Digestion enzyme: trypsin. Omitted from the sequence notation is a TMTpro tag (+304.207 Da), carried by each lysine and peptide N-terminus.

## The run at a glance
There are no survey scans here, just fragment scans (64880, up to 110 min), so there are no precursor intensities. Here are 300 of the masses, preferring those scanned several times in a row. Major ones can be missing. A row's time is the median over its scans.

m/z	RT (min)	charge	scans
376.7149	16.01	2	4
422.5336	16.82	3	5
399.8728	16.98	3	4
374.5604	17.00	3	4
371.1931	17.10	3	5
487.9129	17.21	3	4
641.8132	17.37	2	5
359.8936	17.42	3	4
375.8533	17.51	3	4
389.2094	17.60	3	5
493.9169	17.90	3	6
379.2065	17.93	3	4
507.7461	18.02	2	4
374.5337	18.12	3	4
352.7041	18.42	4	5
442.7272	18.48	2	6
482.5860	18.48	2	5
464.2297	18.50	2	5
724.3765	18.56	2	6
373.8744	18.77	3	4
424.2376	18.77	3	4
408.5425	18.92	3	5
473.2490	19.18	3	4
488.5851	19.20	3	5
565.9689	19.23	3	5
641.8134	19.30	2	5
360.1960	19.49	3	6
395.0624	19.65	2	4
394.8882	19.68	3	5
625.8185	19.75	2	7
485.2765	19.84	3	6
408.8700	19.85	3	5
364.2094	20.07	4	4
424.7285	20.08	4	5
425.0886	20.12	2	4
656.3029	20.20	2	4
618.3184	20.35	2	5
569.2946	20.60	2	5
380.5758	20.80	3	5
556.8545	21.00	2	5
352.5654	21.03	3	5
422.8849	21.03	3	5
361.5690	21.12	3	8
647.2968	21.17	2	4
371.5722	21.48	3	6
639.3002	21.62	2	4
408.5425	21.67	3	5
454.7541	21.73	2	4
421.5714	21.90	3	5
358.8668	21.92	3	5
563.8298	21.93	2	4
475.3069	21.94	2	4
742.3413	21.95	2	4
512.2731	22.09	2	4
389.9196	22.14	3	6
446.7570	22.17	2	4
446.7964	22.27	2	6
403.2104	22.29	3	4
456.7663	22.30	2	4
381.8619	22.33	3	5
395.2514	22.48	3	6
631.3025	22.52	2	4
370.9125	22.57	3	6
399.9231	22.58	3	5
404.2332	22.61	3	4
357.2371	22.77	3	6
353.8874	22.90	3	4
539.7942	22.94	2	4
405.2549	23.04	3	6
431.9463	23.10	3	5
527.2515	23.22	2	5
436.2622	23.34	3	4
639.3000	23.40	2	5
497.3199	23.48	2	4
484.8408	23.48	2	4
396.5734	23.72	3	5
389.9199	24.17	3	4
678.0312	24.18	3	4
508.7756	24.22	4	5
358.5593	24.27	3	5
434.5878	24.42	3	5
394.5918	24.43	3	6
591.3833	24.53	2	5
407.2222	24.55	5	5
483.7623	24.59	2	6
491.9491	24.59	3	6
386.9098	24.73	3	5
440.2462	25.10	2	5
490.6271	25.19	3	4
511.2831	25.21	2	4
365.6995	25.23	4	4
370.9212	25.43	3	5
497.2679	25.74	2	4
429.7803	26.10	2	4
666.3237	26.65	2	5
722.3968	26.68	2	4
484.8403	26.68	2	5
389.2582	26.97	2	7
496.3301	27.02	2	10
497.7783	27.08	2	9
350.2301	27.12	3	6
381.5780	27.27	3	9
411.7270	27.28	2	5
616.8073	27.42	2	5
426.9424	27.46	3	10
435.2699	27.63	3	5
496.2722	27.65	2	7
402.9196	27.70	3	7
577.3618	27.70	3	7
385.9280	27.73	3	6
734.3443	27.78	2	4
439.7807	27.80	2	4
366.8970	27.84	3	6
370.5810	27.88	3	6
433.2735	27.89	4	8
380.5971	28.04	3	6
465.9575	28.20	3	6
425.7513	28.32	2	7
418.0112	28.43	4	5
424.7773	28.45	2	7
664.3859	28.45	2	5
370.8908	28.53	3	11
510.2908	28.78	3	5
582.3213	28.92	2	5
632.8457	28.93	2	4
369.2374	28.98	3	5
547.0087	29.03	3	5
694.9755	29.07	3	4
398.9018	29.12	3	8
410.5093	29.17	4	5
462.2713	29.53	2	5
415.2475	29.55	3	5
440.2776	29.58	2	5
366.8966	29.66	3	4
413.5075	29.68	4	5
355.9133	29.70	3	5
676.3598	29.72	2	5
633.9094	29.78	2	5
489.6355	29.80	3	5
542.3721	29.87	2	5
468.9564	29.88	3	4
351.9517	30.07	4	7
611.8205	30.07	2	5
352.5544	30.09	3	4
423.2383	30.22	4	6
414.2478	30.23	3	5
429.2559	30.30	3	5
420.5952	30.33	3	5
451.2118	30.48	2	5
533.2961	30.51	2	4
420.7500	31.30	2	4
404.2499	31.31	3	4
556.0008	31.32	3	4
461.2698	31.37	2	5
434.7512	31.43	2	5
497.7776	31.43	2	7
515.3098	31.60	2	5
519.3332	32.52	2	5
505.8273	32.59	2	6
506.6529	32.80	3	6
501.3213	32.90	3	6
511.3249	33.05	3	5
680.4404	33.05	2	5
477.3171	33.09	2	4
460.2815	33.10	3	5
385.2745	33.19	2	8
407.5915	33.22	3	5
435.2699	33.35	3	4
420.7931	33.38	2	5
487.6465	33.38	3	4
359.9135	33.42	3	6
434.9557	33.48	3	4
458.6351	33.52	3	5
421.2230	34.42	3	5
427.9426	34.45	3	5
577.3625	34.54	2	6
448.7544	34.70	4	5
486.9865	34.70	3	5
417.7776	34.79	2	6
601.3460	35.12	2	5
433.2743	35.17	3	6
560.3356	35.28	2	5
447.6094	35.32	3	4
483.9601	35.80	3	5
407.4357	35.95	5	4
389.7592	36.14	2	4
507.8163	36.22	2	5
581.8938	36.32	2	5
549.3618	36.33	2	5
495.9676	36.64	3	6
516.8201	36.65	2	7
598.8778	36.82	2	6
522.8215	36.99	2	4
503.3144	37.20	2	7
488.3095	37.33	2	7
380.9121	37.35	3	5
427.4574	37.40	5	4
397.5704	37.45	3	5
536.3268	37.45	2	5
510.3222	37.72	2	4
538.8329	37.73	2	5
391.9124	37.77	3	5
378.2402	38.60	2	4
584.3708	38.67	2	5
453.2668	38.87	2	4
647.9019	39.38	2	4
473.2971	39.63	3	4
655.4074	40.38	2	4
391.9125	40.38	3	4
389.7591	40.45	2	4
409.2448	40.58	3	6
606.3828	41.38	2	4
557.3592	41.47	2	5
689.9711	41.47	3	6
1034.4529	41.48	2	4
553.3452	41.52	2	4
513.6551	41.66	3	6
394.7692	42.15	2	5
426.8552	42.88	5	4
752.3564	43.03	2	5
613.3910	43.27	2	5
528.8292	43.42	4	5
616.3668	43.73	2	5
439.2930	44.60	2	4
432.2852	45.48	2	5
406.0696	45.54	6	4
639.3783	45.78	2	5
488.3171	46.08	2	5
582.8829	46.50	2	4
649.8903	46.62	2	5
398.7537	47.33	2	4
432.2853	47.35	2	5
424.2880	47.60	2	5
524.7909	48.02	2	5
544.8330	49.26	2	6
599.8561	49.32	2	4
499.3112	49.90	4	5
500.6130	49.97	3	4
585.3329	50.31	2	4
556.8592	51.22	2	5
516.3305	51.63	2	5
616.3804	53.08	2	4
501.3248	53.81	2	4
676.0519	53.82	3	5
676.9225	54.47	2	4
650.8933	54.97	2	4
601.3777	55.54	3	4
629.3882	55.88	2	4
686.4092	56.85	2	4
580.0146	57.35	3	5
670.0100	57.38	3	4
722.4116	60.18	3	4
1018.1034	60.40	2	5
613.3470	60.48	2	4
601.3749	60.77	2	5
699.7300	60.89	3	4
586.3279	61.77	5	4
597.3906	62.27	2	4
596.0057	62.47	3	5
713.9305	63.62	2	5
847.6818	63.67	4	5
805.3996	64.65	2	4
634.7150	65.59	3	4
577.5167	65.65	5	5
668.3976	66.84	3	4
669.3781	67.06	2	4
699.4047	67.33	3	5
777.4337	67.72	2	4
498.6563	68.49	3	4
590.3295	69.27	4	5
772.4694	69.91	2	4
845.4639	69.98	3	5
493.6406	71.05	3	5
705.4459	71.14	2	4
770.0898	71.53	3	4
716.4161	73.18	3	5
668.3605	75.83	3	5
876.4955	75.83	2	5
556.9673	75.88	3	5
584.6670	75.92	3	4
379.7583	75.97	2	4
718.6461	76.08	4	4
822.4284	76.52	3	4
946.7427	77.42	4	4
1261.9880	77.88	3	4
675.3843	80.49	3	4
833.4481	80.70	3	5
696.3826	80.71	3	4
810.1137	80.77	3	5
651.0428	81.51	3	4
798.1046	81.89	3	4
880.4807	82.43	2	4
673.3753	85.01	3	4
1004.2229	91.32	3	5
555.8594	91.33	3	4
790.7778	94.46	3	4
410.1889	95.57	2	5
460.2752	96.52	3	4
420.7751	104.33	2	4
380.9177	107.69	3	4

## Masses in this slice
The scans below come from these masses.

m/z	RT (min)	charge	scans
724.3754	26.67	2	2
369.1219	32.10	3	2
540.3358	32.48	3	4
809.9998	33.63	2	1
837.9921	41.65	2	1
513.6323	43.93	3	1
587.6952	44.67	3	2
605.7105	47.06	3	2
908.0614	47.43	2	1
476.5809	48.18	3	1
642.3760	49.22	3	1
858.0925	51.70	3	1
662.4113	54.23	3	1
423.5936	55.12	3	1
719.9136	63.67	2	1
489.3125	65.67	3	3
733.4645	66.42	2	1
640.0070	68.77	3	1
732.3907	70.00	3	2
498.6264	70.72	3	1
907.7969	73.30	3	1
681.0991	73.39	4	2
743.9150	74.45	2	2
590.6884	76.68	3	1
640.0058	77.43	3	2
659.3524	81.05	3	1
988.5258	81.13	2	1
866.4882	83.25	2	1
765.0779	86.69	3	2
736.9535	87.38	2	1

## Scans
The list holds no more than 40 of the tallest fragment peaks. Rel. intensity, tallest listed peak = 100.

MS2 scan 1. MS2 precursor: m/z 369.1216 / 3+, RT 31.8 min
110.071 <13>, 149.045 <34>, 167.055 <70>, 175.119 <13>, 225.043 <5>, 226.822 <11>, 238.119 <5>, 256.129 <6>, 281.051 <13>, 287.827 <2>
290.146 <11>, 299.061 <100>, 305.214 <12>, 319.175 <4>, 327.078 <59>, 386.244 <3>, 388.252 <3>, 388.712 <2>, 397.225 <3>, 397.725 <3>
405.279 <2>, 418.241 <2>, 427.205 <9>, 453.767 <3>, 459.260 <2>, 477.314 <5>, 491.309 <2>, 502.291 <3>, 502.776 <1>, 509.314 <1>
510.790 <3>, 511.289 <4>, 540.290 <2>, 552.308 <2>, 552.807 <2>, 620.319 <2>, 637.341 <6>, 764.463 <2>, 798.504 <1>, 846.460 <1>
Fragment matches: nothing assigned
Peptide call: unassigned

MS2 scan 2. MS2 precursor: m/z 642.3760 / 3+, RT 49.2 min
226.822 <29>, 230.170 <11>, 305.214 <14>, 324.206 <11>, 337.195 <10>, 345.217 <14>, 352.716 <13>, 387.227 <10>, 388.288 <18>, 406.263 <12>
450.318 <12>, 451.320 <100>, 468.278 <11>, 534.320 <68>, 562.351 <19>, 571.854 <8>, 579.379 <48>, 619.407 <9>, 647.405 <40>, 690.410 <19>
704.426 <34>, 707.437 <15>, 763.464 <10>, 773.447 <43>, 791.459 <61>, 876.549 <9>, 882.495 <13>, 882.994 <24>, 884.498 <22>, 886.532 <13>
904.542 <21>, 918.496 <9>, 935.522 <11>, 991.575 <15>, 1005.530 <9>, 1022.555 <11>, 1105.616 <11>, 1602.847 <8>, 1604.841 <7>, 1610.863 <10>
Fragment matches:
m/z 305.214: whole tag
m/z 451.320: y1
m/z 468.278: b1
m/z 571.854: y5(2+)
Peptide call: YLSDGDSKK
Estimated probability: 50%
Competing matches: other (50%)
Probably co-isolated: TQIGSLSGGNQQK, charge 3, m/z 642.70; its peaks: b2 534.320, y2 579.379, b3 647.405, b4 704.426, y3 707.437, b5 791.459, b6 904.542, y6 935.522, b7 991.575, y7 1022.555, b9 1105.616

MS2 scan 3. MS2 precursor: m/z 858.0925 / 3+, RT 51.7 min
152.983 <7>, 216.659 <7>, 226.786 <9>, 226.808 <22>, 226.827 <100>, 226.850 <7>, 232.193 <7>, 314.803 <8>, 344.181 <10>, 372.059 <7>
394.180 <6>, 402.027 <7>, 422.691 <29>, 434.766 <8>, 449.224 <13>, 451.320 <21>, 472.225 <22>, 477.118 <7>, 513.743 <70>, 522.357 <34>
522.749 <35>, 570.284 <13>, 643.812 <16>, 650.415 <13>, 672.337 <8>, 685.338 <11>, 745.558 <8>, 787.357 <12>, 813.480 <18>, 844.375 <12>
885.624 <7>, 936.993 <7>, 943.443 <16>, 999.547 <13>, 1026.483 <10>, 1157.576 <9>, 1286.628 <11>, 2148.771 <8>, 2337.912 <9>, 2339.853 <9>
Fragment matches:
m/z 344.181: int(TIE)
m/z 394.180: b4(2+)
m/z 422.691: b5(2+)
m/z 451.320: y1
m/z 472.225: b6(2+)
m/z 513.743: b7-18(2+)
m/z 522.357: y2
m/z 522.749: b7(2+)
m/z 570.284: b8-18(2+)
m/z 643.812: b9(2+)
m/z 650.415: y3
m/z 787.357: b4
m/z 813.480: y4
m/z 844.375: b5
m/z 943.443: b6
m/z 999.547: y6
m/z 1026.483: b7-18
m/z 1157.576: b8
m/z 1286.628: b9
Peptide call: HDDDGVTIETADGEYQAK
Estimated probability: 99%

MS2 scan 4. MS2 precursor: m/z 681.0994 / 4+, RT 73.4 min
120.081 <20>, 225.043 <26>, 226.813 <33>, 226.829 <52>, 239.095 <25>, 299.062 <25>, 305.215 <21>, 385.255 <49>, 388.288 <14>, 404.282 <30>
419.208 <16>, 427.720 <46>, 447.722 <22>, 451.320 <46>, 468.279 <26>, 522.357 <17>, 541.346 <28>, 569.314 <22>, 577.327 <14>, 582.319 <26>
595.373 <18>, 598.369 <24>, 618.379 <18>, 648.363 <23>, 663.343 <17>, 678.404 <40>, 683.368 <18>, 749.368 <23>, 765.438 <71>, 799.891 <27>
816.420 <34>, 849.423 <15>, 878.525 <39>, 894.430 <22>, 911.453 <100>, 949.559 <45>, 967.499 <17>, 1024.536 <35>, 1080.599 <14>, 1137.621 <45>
Fragment matches:
m/z 305.215: whole tag
m/z 385.255: y3
m/z 468.279: b1
m/z 541.346: y5
m/z 569.314: y11(2+)
m/z 582.319: b2
m/z 663.343: y13(2+)
m/z 678.404: y6
m/z 683.368: b3
m/z 749.368: y15(2+)
m/z 765.438: y7
m/z 799.891: y16(2+)
m/z 849.423: y17(2+)
m/z 878.525: y8
m/z 894.430: b6-17
m/z 911.453: b6
m/z 949.559: y9
m/z 1024.536: b7
m/z 1080.599: y10
m/z 1137.621: y11
Peptide call: YNTNGGIVTGDGMGMALSHGVPLR
Estimated probability: 99%

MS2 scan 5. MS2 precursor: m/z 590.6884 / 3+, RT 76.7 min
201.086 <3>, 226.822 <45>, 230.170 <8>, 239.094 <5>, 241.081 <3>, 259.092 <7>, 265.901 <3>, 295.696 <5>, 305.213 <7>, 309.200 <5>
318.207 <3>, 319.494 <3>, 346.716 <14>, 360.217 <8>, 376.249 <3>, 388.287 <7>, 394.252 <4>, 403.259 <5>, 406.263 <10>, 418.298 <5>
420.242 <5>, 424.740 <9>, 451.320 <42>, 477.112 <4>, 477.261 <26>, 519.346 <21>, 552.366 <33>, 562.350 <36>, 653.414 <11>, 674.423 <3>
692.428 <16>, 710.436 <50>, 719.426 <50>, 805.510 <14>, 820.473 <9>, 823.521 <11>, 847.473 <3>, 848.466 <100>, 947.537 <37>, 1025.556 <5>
Fragment matches:
m/z 201.086: int(AQ(+0.98))
m/z 241.081: int(Q(+0.98)E-18)
m/z 259.092: int(Q(+0.98)E)
m/z 305.213: whole tag
m/z 318.207: y3-18(2+)
m/z 346.716: y4-18(2+)
m/z 403.259: y5-18(2+)
m/z 406.263: b1
m/z 451.320: y1
m/z 519.346: b2
m/z 552.366: y2
m/z 653.414: y3
m/z 692.428: y4-18
m/z 710.436: y4
m/z 719.426: b4
m/z 805.510: y5-18
m/z 820.473: a5
m/z 823.521: y5
m/z 848.466: b5
m/z 947.537: b6
Peptide call: TLAQ(+0.98)EVLGTTK
Estimated probability: 99%

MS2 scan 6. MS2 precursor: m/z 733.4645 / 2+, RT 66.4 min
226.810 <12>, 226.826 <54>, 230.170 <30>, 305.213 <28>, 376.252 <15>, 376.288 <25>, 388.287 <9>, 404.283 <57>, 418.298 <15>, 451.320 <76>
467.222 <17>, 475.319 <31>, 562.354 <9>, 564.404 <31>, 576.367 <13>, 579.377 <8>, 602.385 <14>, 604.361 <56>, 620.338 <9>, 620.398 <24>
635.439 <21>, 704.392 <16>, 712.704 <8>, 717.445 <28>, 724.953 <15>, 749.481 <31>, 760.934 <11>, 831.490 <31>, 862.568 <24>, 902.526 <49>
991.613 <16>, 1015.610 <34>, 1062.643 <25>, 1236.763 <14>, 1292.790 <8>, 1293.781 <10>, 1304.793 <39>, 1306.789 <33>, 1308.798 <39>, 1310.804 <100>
Fragment matches:
m/z 305.213: whole tag
m/z 376.288: a1
m/z 404.283: b1
m/z 451.320: y1
m/z 475.319: b2
m/z 564.404: y2
m/z 576.367: a3
m/z 604.361: b3
m/z 635.439: y3
m/z 717.445: b4
m/z 724.953: p-17(2+)
m/z 749.481: y4
m/z 831.490: b5
m/z 862.568: y5
m/z 902.526: b6
m/z 991.613: y6
m/z 1015.610: b7
m/z 1062.643: y7
Peptide call: VAEINALK
Estimated probability: 99%

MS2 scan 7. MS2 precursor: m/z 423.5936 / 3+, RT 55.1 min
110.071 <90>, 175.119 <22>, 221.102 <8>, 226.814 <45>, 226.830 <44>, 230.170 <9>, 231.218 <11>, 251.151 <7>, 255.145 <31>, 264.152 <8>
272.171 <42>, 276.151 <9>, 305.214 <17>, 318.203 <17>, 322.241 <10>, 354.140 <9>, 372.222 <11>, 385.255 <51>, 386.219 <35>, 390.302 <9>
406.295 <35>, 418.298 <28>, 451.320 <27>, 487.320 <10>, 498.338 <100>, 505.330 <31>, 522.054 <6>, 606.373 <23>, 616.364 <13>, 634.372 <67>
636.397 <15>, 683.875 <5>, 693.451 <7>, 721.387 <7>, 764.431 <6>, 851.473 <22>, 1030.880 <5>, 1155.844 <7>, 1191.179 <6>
Fragment matches:
m/z 110.071: imm(H)
m/z 175.119: y1
m/z 251.151: int(HL)
m/z 255.145: y2-17
m/z 272.171: y2
m/z 305.214: whole tag
m/z 318.203: y5(2+)
m/z 354.140: int(SEH)
m/z 385.255: y3
m/z 386.219: b4(2+)
m/z 390.302: a1
m/z 418.298: b1
m/z 487.320: b2-18
m/z 498.338: y4
m/z 505.330: b2
m/z 606.373: a3
m/z 616.364: b3-18
m/z 634.372: b3
m/z 851.473: y7
Peptide call: ISEHLLPR
Estimated probability: 99%

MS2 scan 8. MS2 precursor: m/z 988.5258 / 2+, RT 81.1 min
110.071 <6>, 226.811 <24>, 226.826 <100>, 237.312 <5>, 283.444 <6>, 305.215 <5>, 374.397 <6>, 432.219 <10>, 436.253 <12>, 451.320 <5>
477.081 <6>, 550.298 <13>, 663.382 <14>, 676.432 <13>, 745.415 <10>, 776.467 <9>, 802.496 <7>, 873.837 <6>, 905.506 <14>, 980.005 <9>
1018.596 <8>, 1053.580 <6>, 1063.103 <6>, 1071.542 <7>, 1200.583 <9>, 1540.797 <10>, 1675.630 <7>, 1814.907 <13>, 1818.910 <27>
Fragment matches:
m/z 305.215: whole tag
m/z 432.219: y3
m/z 436.253: b1
m/z 550.298: b2
m/z 663.382: b3
m/z 776.467: b4
m/z 905.506: b5
m/z 980.005: p-17(2+)
m/z 1018.596: b6
m/z 1071.542: y9
m/z 1200.583: y10
m/z 1540.797: y13
Peptide call: MNLIEIVNTPDEQR
Estimated probability: 99%

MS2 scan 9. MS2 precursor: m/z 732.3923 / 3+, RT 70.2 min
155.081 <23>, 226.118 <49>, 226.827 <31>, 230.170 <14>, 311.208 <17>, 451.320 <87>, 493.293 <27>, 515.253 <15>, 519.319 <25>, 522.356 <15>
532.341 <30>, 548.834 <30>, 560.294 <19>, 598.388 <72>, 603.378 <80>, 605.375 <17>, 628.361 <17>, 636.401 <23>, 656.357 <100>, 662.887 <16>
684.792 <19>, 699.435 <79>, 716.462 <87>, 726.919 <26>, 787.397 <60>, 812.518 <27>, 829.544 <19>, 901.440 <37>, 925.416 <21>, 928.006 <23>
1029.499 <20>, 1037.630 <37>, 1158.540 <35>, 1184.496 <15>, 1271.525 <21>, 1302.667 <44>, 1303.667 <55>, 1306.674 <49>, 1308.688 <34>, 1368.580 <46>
Fragment matches:
m/z 155.081: int(PG)
m/z 226.118: int(PGA)
m/z 451.320: y1
m/z 493.293: b2
m/z 519.319: y7(2+)
m/z 598.388: y2
m/z 628.361: a3
m/z 656.357: b3
m/z 699.435: y3
m/z 787.397: b4
m/z 812.518: y4
m/z 901.440: b5
m/z 1029.499: b6
m/z 1037.630: y7
m/z 1158.540: b7
Peptide call: STYMNQEPGALTFK
Estimated probability: 99%
Probably co-isolated: NLALLPSGSDSYDTFHR, charge 3, m/z 733.04; its peaks: b2 532.341, y4 560.294, b3 603.378, b4 716.462, b5 829.544, y7 925.416, y10 1184.496, y11 1271.525, y12 1368.580

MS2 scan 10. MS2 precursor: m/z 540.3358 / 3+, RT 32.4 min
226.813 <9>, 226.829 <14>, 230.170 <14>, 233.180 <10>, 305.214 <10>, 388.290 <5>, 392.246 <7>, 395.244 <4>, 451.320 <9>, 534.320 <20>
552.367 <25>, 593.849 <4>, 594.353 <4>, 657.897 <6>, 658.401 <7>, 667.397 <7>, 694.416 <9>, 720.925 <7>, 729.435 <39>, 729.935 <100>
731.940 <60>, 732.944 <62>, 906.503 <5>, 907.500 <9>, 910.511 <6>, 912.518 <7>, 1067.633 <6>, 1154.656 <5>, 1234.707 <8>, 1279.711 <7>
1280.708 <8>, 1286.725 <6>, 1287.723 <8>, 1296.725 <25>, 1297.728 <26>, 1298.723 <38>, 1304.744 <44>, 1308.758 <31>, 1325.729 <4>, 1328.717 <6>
Fragment matches:
m/z 305.214: whole tag
m/z 392.246: b1
m/z 451.320: y1
m/z 534.320: b5(2+)
m/z 552.367: y2
m/z 1067.633: b5
Peptide call: SKDAGTK
Estimated probability: 85%
Competing matches: other (15%)

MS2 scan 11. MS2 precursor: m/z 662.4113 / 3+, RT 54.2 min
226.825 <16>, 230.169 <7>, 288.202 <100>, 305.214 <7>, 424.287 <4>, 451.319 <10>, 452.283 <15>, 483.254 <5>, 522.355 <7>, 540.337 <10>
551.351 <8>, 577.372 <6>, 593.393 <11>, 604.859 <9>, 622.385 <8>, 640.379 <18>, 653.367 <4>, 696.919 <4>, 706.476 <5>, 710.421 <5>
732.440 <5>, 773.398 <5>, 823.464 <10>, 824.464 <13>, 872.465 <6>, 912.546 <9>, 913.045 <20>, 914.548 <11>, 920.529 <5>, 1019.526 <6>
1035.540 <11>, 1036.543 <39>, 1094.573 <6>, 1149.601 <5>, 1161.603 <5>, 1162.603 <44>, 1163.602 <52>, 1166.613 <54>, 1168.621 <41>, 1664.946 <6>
Fragment matches:
m/z 305.214: whole tag
m/z 451.319: y1
m/z 522.355: y2
m/z 540.337: b4(2+)
m/z 593.393: y3
m/z 604.859: b5(2+)
m/z 640.379: b6(2+)
m/z 696.919: b7(2+)
m/z 706.476: y4
m/z 732.440: b8(2+)
Peptide call: KLNDEAIAAK
Estimated probability: 90%

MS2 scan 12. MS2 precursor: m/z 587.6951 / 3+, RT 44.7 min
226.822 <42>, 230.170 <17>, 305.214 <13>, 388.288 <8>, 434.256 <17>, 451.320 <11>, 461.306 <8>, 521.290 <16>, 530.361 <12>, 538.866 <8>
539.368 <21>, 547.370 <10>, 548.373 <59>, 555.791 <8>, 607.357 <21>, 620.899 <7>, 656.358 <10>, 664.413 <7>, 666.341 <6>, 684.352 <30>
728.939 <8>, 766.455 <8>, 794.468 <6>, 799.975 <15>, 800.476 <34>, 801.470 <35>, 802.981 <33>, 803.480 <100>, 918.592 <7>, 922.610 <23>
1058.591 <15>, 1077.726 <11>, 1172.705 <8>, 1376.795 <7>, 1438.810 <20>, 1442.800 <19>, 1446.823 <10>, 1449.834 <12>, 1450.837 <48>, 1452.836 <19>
Fragment matches:
m/z 305.214: whole tag
m/z 434.256: b1
m/z 451.320: y1
m/z 521.290: b2
m/z 530.361: y2-18
m/z 539.368: y4(2+)
m/z 548.373: y2
m/z 607.357: b5(2+)
m/z 620.899: y5(2+)
m/z 656.358: a3
m/z 664.413: y6(2+)
m/z 666.341: b3-18
m/z 684.352: b3
m/z 1077.726: y4
Peptide call: ESYPKPK
Estimated probability: 99%

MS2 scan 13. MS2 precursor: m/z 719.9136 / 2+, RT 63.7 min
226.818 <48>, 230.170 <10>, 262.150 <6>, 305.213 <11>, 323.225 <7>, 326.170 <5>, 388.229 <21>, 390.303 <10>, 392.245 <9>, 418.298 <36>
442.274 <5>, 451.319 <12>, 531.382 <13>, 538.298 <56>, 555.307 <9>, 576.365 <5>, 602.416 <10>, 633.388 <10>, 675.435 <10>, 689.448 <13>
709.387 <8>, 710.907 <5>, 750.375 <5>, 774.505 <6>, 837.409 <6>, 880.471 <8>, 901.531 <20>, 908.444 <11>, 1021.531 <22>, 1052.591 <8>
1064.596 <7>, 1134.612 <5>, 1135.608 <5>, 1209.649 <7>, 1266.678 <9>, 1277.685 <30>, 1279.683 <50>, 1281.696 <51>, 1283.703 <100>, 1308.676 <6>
Fragment matches:
m/z 262.150: y2
m/z 305.213: whole tag
m/z 390.303: a1
m/z 418.298: b1
m/z 531.382: b2
m/z 538.298: y4
m/z 602.416: b3
m/z 689.448: b4
m/z 710.907: p-18(2+)
m/z 750.375: y6
m/z 837.409: y7
m/z 901.531: b6
m/z 908.444: y8
m/z 1021.531: y9
m/z 1064.596: b7
Peptide call: IIASPDYISR
Estimated probability: 99%

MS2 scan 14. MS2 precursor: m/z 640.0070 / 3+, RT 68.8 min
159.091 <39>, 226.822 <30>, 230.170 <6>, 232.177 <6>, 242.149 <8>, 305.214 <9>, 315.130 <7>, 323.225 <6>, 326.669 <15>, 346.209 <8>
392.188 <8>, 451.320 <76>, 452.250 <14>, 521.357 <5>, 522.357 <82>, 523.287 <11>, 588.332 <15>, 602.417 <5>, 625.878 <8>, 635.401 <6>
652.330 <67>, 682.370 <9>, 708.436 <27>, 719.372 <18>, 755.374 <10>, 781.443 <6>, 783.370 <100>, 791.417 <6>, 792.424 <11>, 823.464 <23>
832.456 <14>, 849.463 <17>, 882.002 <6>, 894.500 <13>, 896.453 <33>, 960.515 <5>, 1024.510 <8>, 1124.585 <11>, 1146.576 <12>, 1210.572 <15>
Fragment matches:
m/z 159.091: imm(W)
m/z 242.149: int(IQ)
m/z 305.214: whole tag
m/z 315.130: int(QAD)
m/z 346.209: y3-17(2+)
m/z 451.320: y1
m/z 452.250: b1
m/z 522.357: y2
m/z 523.287: b2
m/z 588.332: b3-64
m/z 652.330: b3
m/z 708.436: y3
m/z 719.372: b4-64
m/z 755.374: a4
m/z 783.370: b4
m/z 823.464: y4
m/z 832.456: b5-64
m/z 894.500: y5
m/z 896.453: b5
m/z 960.515: b6-64
m/z 1024.510: b6
m/z 1146.576: b8-64
m/z 1210.572: b8
Peptide call: M(+15.99)AEMIQADWAK
Estimated probability: 99%

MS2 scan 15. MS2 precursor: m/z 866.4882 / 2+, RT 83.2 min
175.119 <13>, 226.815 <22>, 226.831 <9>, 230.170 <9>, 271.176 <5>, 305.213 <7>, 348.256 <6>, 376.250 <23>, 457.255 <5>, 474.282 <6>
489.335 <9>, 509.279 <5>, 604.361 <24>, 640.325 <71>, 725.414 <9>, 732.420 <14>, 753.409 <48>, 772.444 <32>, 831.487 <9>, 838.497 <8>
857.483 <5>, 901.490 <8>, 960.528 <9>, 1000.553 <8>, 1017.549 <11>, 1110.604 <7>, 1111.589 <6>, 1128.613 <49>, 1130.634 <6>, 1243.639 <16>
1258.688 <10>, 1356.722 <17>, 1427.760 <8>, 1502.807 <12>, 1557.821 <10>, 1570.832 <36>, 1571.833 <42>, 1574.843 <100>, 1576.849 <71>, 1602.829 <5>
Fragment matches:
m/z 175.119: y1
m/z 271.176: y2-17
m/z 305.213: whole tag
m/z 348.256: a1
m/z 376.250: b1
m/z 457.255: y3-17
m/z 474.282: y3
m/z 489.335: b2
m/z 604.361: b3
m/z 732.420: b4
m/z 772.444: y6
m/z 831.487: b5
m/z 857.483: p-18(2+)
m/z 901.490: y7
m/z 960.528: b6
m/z 1000.553: y8
m/z 1017.549: b7
m/z 1110.604: y9-18
m/z 1111.589: y9-17
m/z 1128.613: y9
m/z 1130.634: b8
m/z 1243.639: y10
m/z 1258.688: b9
m/z 1356.722: y11
Peptide call: ALDQVEGLQWIR
Estimated probability: 99%

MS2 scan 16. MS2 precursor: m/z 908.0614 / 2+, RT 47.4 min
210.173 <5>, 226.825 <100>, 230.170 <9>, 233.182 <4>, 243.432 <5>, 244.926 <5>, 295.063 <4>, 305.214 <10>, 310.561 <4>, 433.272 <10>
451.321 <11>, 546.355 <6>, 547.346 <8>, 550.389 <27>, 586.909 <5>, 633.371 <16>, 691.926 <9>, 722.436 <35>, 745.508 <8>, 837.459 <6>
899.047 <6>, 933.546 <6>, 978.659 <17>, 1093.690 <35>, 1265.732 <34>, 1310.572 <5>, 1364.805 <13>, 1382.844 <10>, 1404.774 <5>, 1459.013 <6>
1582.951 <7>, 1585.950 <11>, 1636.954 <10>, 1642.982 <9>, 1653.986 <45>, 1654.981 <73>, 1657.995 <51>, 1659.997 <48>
Fragment matches:
m/z 305.214: whole tag
m/z 433.272: b1
m/z 451.321: y1
m/z 546.355: b2
m/z 547.346: b4(2+)
m/z 550.389: y2
m/z 633.371: b6(2+)
m/z 691.926: y7(2+)
m/z 722.436: y4
m/z 837.459: y5
m/z 899.047: p-18(2+)
m/z 978.659: b3
m/z 1093.690: b4
m/z 1265.732: b6
m/z 1364.805: b7
m/z 1382.844: y7
Peptide call: QLKDGDVK
Estimated probability: 98%

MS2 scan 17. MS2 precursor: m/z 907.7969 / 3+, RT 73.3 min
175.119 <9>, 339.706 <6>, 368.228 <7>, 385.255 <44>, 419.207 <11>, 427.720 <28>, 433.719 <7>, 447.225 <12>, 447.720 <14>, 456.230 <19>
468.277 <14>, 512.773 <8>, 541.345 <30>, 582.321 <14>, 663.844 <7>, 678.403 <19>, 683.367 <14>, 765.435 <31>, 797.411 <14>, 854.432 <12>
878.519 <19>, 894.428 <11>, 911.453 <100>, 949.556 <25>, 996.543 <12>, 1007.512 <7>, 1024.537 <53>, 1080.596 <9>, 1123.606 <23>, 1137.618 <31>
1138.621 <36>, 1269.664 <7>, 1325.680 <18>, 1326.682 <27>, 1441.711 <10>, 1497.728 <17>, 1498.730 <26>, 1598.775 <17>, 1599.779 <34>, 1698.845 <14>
Same neutral mass as scan 4, at another charge and at about the same time. Recurring here: scan 4's y3, y5, y6, y7, y8, y9, y10 and y11.
Fragment matches:
m/z 175.119: y1
m/z 339.706: y6(2+)
m/z 368.228: y3-17
m/z 385.255: y3
m/z 468.277: b1
m/z 541.345: y5
m/z 582.321: b2
m/z 678.403: y6
m/z 683.367: b3
m/z 765.435: y7
m/z 797.411: b4
m/z 854.432: b5
m/z 878.519: y8
m/z 894.428: b6-17
m/z 911.453: b6
m/z 949.556: y9
m/z 996.543: a7
m/z 1007.512: b7-17
m/z 1024.537: b7
m/z 1080.596: y10
m/z 1123.606: b8
m/z 1137.618: y11
m/z 1138.621: y11 M+1
m/z 1325.680: y13
m/z 1326.682: y13 M+1
m/z 1497.728: y15
m/z 1498.730: y15 M+1
m/z 1598.775: y16
Peptide call: YNTNGGIVTGDGMGMALSHGVPLR
Estimated probability: 99%

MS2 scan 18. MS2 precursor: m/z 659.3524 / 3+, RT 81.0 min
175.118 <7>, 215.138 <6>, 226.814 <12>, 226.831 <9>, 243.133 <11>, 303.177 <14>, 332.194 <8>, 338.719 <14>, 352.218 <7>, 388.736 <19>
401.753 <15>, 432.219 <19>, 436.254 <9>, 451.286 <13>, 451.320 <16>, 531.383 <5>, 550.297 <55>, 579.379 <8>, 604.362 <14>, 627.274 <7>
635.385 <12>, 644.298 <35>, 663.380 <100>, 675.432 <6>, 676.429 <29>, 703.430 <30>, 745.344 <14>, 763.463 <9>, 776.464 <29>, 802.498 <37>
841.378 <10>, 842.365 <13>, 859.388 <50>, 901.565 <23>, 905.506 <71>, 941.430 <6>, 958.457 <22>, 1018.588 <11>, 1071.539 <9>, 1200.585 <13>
The same neutral mass as scan 8, in a different charge state and at about the same time. The peaks in common include scan 8's b2, b3, b4, b5, b6, y3, y9 and y10.
Fragment matches:
m/z 175.118: y1
m/z 215.138: int(IE-28)
m/z 243.133: int(IE)
m/z 303.177: y2
m/z 432.219: y3
m/z 436.254: b1
m/z 550.297: b2
m/z 627.274: y5-17
m/z 635.385: a3
m/z 644.298: y5
m/z 663.380: b3
m/z 745.344: y6
m/z 776.464: b4
m/z 841.378: y7-18
m/z 842.365: y7-17
m/z 859.388: y7
m/z 905.506: b5
m/z 941.430: y8-17
m/z 958.457: y8
m/z 1018.588: b6
m/z 1071.539: y9
m/z 1200.585: y10
Peptide call: MNLIEIVNTPDEQR
Estimated probability: 99%
Probably co-isolated: ALDVVVLEASPQK, charge 3, m/z 659.73; its peaks: y1 451.320, y2 579.379, b3 604.362, y3 676.429, b4 703.430, y4 763.463, b5 802.498, b6 901.565

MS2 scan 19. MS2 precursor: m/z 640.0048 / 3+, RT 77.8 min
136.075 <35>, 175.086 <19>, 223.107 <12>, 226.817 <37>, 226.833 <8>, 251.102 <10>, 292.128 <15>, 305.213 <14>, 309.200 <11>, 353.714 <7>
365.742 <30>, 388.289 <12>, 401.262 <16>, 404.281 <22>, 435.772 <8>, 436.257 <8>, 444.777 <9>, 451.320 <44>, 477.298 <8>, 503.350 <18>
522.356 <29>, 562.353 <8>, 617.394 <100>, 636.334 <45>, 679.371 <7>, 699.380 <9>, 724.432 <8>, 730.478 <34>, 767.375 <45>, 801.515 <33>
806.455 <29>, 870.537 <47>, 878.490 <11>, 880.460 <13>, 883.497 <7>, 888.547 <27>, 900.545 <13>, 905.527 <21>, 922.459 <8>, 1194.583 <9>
Fragment matches:
m/z 305.213: whole tag
m/z 436.257: b1
m/z 451.320: y1
m/z 522.356: y2
m/z 636.334: b3
m/z 724.432: y3
m/z 767.375: b4
m/z 880.460: b5
m/z 1194.583: b8
Peptide call: MAEMIQADW(+15.99)AK
Estimated probability: 90%

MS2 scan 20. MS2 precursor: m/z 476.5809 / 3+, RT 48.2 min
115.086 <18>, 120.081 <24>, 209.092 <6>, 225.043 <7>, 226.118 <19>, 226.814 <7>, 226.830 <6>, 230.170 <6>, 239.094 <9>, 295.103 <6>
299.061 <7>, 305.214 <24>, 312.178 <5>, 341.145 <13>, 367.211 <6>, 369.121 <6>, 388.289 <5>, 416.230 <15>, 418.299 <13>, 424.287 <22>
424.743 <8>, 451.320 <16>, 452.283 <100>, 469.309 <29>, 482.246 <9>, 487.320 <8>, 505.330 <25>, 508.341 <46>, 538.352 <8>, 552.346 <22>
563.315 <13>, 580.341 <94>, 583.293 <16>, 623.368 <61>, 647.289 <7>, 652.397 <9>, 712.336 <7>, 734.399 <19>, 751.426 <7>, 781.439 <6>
Fragment matches:
m/z 120.081: imm(F)
m/z 305.214: whole tag
m/z 312.178: y2
m/z 418.299: b1
m/z 482.246: y4-64
m/z 487.320: b2-18
m/z 505.330: b2
m/z 583.293: y5-64
m/z 647.289: y5
m/z 652.397: b3
m/z 712.336: y6-64
m/z 781.439: b4
Peptide call: LSFETSM(+15.99)HR
Estimated probability: 90%

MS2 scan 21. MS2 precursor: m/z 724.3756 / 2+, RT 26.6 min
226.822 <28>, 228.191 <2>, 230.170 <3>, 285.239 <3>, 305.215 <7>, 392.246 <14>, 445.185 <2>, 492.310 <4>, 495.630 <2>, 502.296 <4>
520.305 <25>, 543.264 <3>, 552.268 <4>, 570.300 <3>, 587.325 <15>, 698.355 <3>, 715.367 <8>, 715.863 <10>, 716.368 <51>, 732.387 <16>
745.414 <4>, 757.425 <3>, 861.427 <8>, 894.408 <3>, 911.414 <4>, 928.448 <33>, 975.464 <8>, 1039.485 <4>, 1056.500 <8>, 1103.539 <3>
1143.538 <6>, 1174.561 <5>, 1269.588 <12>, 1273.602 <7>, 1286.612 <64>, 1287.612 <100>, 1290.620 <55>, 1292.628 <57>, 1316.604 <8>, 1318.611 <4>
Fragment matches:
m/z 305.215: whole tag
m/z 392.246: b1
m/z 492.310: a2
m/z 502.296: b2-18
m/z 520.305: b2
m/z 570.300: y5-17
m/z 587.325: y5
m/z 698.355: y6-18
m/z 715.367: p-18(2+)
m/z 715.863: p-17(2+)
m/z 716.368: y6
m/z 732.387: b4
m/z 861.427: b5
m/z 911.414: y8-17
m/z 928.448: y8
m/z 975.464: b6
m/z 1039.485: y9-17
m/z 1056.500: y9
m/z 1103.539: b7
m/z 1174.561: b8
Peptide call: SQPDENQAVR
Estimated probability: 99%

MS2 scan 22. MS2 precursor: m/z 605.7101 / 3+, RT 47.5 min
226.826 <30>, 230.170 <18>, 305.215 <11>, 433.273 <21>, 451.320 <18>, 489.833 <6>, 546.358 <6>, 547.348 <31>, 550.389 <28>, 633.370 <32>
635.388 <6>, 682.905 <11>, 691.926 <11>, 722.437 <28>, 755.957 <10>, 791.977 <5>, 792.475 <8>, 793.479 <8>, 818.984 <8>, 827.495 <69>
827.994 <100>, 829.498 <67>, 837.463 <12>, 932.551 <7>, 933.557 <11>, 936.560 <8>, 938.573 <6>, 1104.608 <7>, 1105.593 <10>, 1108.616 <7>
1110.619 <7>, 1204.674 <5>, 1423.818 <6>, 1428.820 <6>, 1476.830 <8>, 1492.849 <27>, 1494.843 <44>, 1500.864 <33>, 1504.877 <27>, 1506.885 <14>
Same neutral mass as scan 16, at another charge and at about the same time. The peaks in common include scan 16's b2, b4(2+), b6(2+), y1, y2, y4, y5 and y7(2+).
Fragment matches:
m/z 305.215: whole tag
m/z 433.273: b1
m/z 451.320: y1
m/z 489.833: b3(2+)
m/z 546.358: b2
m/z 547.348: b4(2+)
m/z 550.389: y2
m/z 633.370: b6(2+)
m/z 635.388: y6(2+)
m/z 682.905: b7(2+)
m/z 691.926: y7(2+)
m/z 722.437: y4
m/z 837.463: y5
Peptide call: QLKDGDVK
Estimated probability: 99%

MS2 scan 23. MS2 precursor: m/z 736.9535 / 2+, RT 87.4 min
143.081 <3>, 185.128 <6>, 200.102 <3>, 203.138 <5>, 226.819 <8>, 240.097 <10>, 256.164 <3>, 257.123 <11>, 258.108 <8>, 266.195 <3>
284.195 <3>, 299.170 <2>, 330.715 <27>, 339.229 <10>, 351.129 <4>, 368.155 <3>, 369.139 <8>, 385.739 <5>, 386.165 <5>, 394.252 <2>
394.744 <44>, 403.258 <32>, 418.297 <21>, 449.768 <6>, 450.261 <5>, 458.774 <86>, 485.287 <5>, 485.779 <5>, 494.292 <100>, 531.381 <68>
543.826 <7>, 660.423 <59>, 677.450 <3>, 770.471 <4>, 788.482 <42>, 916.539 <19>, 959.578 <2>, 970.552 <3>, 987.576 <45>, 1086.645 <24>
Fragment matches:
m/z 143.081: int(AA)
m/z 185.128: y2-18
m/z 200.102: int(QA)
m/z 203.138: y2
m/z 240.097: int(EQ-18)
m/z 256.164: y3-18
m/z 257.123: int(QQ)
m/z 258.108: int(EQ)
m/z 284.195: int(AVI)
m/z 299.170: int(QAV)
m/z 368.155: int(EQQ-18)
m/z 386.165: int(EQQ)
m/z 418.297: b1
m/z 531.381: b2
m/z 660.423: b3
m/z 770.471: b4-18
m/z 788.482: b4
m/z 916.539: b5
m/z 959.578: a6
m/z 970.552: b6-17
m/z 987.576: b6
m/z 1086.645: b7
Peptide call: LIEQQAVIAAL
Estimated probability: 99%

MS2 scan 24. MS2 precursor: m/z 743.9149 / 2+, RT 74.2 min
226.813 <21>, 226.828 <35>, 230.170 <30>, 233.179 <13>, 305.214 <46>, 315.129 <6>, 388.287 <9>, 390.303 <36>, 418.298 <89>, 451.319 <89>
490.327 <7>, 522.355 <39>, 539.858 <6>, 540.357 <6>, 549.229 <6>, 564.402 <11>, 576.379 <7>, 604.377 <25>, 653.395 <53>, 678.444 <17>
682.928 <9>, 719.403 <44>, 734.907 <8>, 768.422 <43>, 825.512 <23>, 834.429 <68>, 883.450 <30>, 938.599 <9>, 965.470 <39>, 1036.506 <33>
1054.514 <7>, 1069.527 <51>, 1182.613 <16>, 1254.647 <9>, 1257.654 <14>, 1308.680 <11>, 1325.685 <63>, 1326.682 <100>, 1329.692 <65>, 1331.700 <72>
Fragment matches:
m/z 305.214: whole tag
m/z 390.303: a1
m/z 418.298: b1
m/z 451.319: y1
m/z 522.355: y2
m/z 576.379: a2
m/z 604.377: b2
m/z 653.395: y3
m/z 719.403: b3
m/z 734.907: p-18(2+)
m/z 768.422: y4
m/z 834.429: b4
m/z 883.450: y5
m/z 965.470: b5
m/z 1036.506: b6
m/z 1069.527: y6
Peptide call: LWDDMAK
Estimated probability: 99%

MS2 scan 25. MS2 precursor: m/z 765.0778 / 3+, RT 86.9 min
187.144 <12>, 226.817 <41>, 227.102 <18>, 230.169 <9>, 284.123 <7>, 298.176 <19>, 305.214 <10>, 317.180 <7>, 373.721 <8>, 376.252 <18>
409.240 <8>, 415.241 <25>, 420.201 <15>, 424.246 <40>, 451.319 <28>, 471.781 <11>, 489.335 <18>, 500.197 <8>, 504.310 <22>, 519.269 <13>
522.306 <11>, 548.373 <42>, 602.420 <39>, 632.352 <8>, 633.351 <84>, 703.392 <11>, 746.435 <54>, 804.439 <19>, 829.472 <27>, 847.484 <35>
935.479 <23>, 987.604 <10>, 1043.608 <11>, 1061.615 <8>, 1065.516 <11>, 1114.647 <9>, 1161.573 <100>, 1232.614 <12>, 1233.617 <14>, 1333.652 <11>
Fragment matches:
m/z 227.102: int(PE)
m/z 305.214: whole tag
m/z 376.252: b1
m/z 420.201: y4
m/z 504.310: b2
m/z 519.269: y5
m/z 632.352: y6
m/z 633.351: b3
m/z 703.392: y7
m/z 746.435: b4
m/z 804.439: y8
m/z 829.472: b5-18
m/z 847.484: b5
m/z 935.479: y9
m/z 1043.608: b7-18
m/z 1061.615: b7
m/z 1114.647: b8-18
m/z 1161.573: y11
m/z 1232.614: y12
m/z 1233.617: y12 M+1
m/z 1333.652: y13
Peptide call: AQQ(+0.98)LTLTAPEMTALVGGMR
Estimated probability: 98%

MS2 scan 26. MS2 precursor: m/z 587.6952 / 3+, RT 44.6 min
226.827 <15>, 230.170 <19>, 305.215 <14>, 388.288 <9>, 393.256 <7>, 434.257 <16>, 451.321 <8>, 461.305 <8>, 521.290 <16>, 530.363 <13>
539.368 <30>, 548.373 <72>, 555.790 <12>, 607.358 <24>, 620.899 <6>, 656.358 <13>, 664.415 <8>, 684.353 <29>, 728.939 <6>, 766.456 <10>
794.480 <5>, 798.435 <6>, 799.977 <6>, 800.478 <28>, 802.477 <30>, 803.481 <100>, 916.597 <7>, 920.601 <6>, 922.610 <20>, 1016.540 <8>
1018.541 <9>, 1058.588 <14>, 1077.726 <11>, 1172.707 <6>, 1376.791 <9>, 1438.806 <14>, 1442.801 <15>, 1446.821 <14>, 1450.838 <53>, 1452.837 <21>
The same precursor as scan 12 and at about the same time. Shared peaks include scan 12's b3, b5(2+), y1, y2, y4, y4(2+), y5(2+) and y6(2+).
Fragment matches:
m/z 305.215: whole tag
m/z 434.257: b1
m/z 451.321: y1
m/z 521.290: b2
m/z 530.363: y2-18
m/z 539.368: y4(2+)
m/z 548.373: y2
m/z 607.358: b5(2+)
m/z 620.899: y5(2+)
m/z 656.358: a3
m/z 664.415: y6(2+)
m/z 684.353: b3
m/z 1077.726: y4
Peptide call: ESYPKPK
Estimated probability: 99%

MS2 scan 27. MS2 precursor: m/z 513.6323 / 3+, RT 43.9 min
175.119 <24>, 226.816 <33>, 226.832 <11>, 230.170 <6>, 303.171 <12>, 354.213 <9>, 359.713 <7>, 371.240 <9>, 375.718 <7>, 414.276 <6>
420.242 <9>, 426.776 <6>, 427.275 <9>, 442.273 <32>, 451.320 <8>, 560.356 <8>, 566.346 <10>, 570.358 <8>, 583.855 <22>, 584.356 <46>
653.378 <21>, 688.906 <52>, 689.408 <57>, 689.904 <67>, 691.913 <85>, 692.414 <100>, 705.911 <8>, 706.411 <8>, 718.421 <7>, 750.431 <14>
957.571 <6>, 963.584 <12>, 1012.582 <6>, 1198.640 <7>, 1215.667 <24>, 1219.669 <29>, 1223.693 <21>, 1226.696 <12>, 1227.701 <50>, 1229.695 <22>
Fragment matches:
m/z 303.171: b2(2+)
m/z 359.713: b3(2+)
m/z 375.718: y4(2+)
m/z 414.276: a1
m/z 442.273: b1
m/z 451.320: y1
m/z 566.346: y2
m/z 653.378: y3
m/z 718.421: b3
m/z 750.431: y4
Peptide call: HYLAPSDK
Estimated probability: 90%

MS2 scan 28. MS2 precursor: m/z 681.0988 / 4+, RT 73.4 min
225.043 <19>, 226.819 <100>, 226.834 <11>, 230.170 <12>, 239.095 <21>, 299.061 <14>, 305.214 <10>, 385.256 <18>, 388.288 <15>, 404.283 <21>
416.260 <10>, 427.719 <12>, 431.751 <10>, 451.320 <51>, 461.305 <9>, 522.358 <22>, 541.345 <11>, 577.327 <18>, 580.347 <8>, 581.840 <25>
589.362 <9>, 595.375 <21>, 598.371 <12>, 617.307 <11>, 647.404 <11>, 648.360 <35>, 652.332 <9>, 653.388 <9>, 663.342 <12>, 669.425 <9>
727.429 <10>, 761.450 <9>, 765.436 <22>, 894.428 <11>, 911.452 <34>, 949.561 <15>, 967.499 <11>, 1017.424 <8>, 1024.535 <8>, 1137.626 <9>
Same precursor as scan 4 and at about the same time. Recurring here: scan 4's b6, b7, y3, y5, y7, y9, y11 and y13(2+).
Fragment matches:
m/z 305.214: whole tag
m/z 385.256: y3
m/z 541.345: y5
m/z 663.342: y13(2+)
m/z 765.436: y7
m/z 894.428: b6-17
m/z 911.452: b6
m/z 949.561: y9
m/z 1024.535: b7
m/z 1137.626: y11
Peptide call: YNTNGGIVTGDGMGMALSHGVPLR
Estimated probability: 90%

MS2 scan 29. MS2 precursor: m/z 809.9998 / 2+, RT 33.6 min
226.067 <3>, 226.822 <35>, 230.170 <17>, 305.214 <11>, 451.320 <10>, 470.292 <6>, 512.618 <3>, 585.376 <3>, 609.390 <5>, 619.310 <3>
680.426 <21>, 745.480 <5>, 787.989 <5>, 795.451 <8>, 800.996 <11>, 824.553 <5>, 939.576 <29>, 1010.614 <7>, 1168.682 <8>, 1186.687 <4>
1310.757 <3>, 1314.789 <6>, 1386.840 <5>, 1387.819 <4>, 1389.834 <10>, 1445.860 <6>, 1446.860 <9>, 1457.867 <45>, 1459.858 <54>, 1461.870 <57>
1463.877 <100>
Fragment matches:
m/z 305.214: whole tag
m/z 451.320: y1
m/z 609.390: y3
m/z 680.426: y4
m/z 795.451: y5
m/z 800.996: p-18(2+)
m/z 824.553: b2
m/z 939.576: b3
m/z 1010.614: b4
m/z 1168.682: b6
Peptide call: SKDAGTK
Estimated probability: 95%

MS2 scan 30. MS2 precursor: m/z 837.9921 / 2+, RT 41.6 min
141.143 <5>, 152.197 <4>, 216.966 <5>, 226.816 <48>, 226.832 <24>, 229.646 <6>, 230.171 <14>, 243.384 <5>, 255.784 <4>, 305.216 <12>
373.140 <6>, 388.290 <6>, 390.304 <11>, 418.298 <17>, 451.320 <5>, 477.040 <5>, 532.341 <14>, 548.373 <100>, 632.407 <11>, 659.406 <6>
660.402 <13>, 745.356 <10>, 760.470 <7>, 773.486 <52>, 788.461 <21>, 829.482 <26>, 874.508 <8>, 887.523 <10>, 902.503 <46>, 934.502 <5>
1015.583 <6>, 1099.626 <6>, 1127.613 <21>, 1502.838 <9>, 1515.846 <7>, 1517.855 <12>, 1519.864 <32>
Fragment matches:
m/z 305.216: whole tag
m/z 390.304: a1
m/z 418.298: b1
m/z 451.320: y1
m/z 532.341: b2
m/z 548.373: y2
m/z 632.407: a3
m/z 659.406: y3-17
m/z 660.402: b3
m/z 773.486: y4
m/z 788.461: b4
m/z 829.482: p-17(2+)
m/z 874.508: a5
m/z 887.523: y5
m/z 902.503: b5
m/z 1015.583: y6
m/z 1127.613: b7
Peptide call: LNQQNPQPK
Estimated probability: 99%

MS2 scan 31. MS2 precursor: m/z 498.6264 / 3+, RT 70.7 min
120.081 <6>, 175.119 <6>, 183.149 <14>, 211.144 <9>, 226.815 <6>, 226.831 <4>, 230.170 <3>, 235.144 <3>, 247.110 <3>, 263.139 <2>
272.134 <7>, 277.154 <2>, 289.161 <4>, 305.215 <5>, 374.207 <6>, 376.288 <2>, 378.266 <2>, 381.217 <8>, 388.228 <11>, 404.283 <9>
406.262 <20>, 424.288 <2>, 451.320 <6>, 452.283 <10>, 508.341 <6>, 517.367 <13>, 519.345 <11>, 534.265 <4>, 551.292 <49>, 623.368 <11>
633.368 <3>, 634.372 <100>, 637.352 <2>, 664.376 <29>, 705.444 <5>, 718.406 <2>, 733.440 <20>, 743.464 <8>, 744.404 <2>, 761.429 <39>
Fragment matches:
m/z 175.119: y1
m/z 183.149: int(PL-28)
m/z 211.144: int(PL)
m/z 235.144: int(YV-28)
m/z 263.139: int(YV)
m/z 272.134: y2-17
m/z 277.154: int(LY)
m/z 289.161: y2
m/z 305.215: whole tag
m/z 374.207: int(PLY)
m/z 378.266: a1
m/z 381.217: y6(2+)
m/z 388.228: y3
m/z 406.262: b1
m/z 519.345: b2
m/z 534.265: y4-17
m/z 551.292: y4
m/z 634.372: b3
m/z 664.376: y5
m/z 705.444: a4
m/z 733.440: b4
m/z 744.404: y6-17
m/z 761.429: y6
Peptide call: TIDVPLYVNR
Estimated probability: 99%

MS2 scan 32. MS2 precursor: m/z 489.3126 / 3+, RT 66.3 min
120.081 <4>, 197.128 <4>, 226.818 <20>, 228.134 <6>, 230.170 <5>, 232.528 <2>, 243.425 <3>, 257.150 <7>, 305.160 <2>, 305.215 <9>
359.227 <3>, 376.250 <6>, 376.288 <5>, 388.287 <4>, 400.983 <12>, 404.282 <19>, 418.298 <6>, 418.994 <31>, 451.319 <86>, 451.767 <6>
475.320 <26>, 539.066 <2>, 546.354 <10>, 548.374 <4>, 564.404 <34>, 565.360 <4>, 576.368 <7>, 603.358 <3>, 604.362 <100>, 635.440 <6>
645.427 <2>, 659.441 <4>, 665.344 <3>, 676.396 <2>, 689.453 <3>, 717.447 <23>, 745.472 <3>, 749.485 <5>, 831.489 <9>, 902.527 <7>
Same neutral mass as scan 6, in a different charge state and at about the same time. Recurring here: that scan's b3, b4, b5, b6, y1, y2, y3 and y4.
Fragment matches:
m/z 228.134: int(IN)
m/z 305.215: whole tag
m/z 376.288: a1
m/z 404.282: b1
m/z 451.319: y1
m/z 475.320: b2
m/z 564.404: y2
m/z 576.368: a3
m/z 604.362: b3
m/z 635.440: y3
m/z 689.453: a4
m/z 717.447: b4
m/z 749.485: y4
m/z 831.489: b5
m/z 902.527: b6
Peptide call: VAEINALK
Estimated probability: 99%

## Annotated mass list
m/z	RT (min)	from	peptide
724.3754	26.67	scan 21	SQPDENQAVR
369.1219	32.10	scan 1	unknown
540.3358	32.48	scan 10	SKDAGTK
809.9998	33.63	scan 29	SKDAGTK
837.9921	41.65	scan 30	LNQQNPQPK
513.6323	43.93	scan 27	HYLAPSDK
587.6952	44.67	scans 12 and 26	ESYPKPK
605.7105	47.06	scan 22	QLKDGDVK
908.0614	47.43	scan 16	QLKDGDVK
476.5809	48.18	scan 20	LSFETSM(+15.99)HR
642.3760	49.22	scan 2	YLSDGDSKK (uncertain)
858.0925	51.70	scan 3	HDDDGVTIETADGEYQAK
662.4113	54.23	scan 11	KLNDEAIAAK
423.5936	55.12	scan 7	ISEHLLPR
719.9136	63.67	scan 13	IIASPDYISR
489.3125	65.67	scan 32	VAEINALK
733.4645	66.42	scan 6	VAEINALK
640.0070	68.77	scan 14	M(+15.99)AEMIQADWAK
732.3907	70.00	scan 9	STYMNQEPGALTFK
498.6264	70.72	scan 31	TIDVPLYVNR
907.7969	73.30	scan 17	YNTNGGIVTGDGMGMALSHGVPLR
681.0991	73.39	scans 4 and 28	YNTNGGIVTGDGMGMALSHGVPLR
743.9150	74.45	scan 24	LWDDMAK
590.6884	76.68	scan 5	TLAQ(+0.98)EVLGTTK
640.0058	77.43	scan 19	MAEMIQADW(+15.99)AK
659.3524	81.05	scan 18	MNLIEIVNTPDEQR
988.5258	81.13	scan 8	MNLIEIVNTPDEQR
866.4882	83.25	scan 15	ALDQVEGLQWIR
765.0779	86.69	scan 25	AQQ(+0.98)LTLTAPEMTALVGGMR
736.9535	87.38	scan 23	LIEQQAVIAAL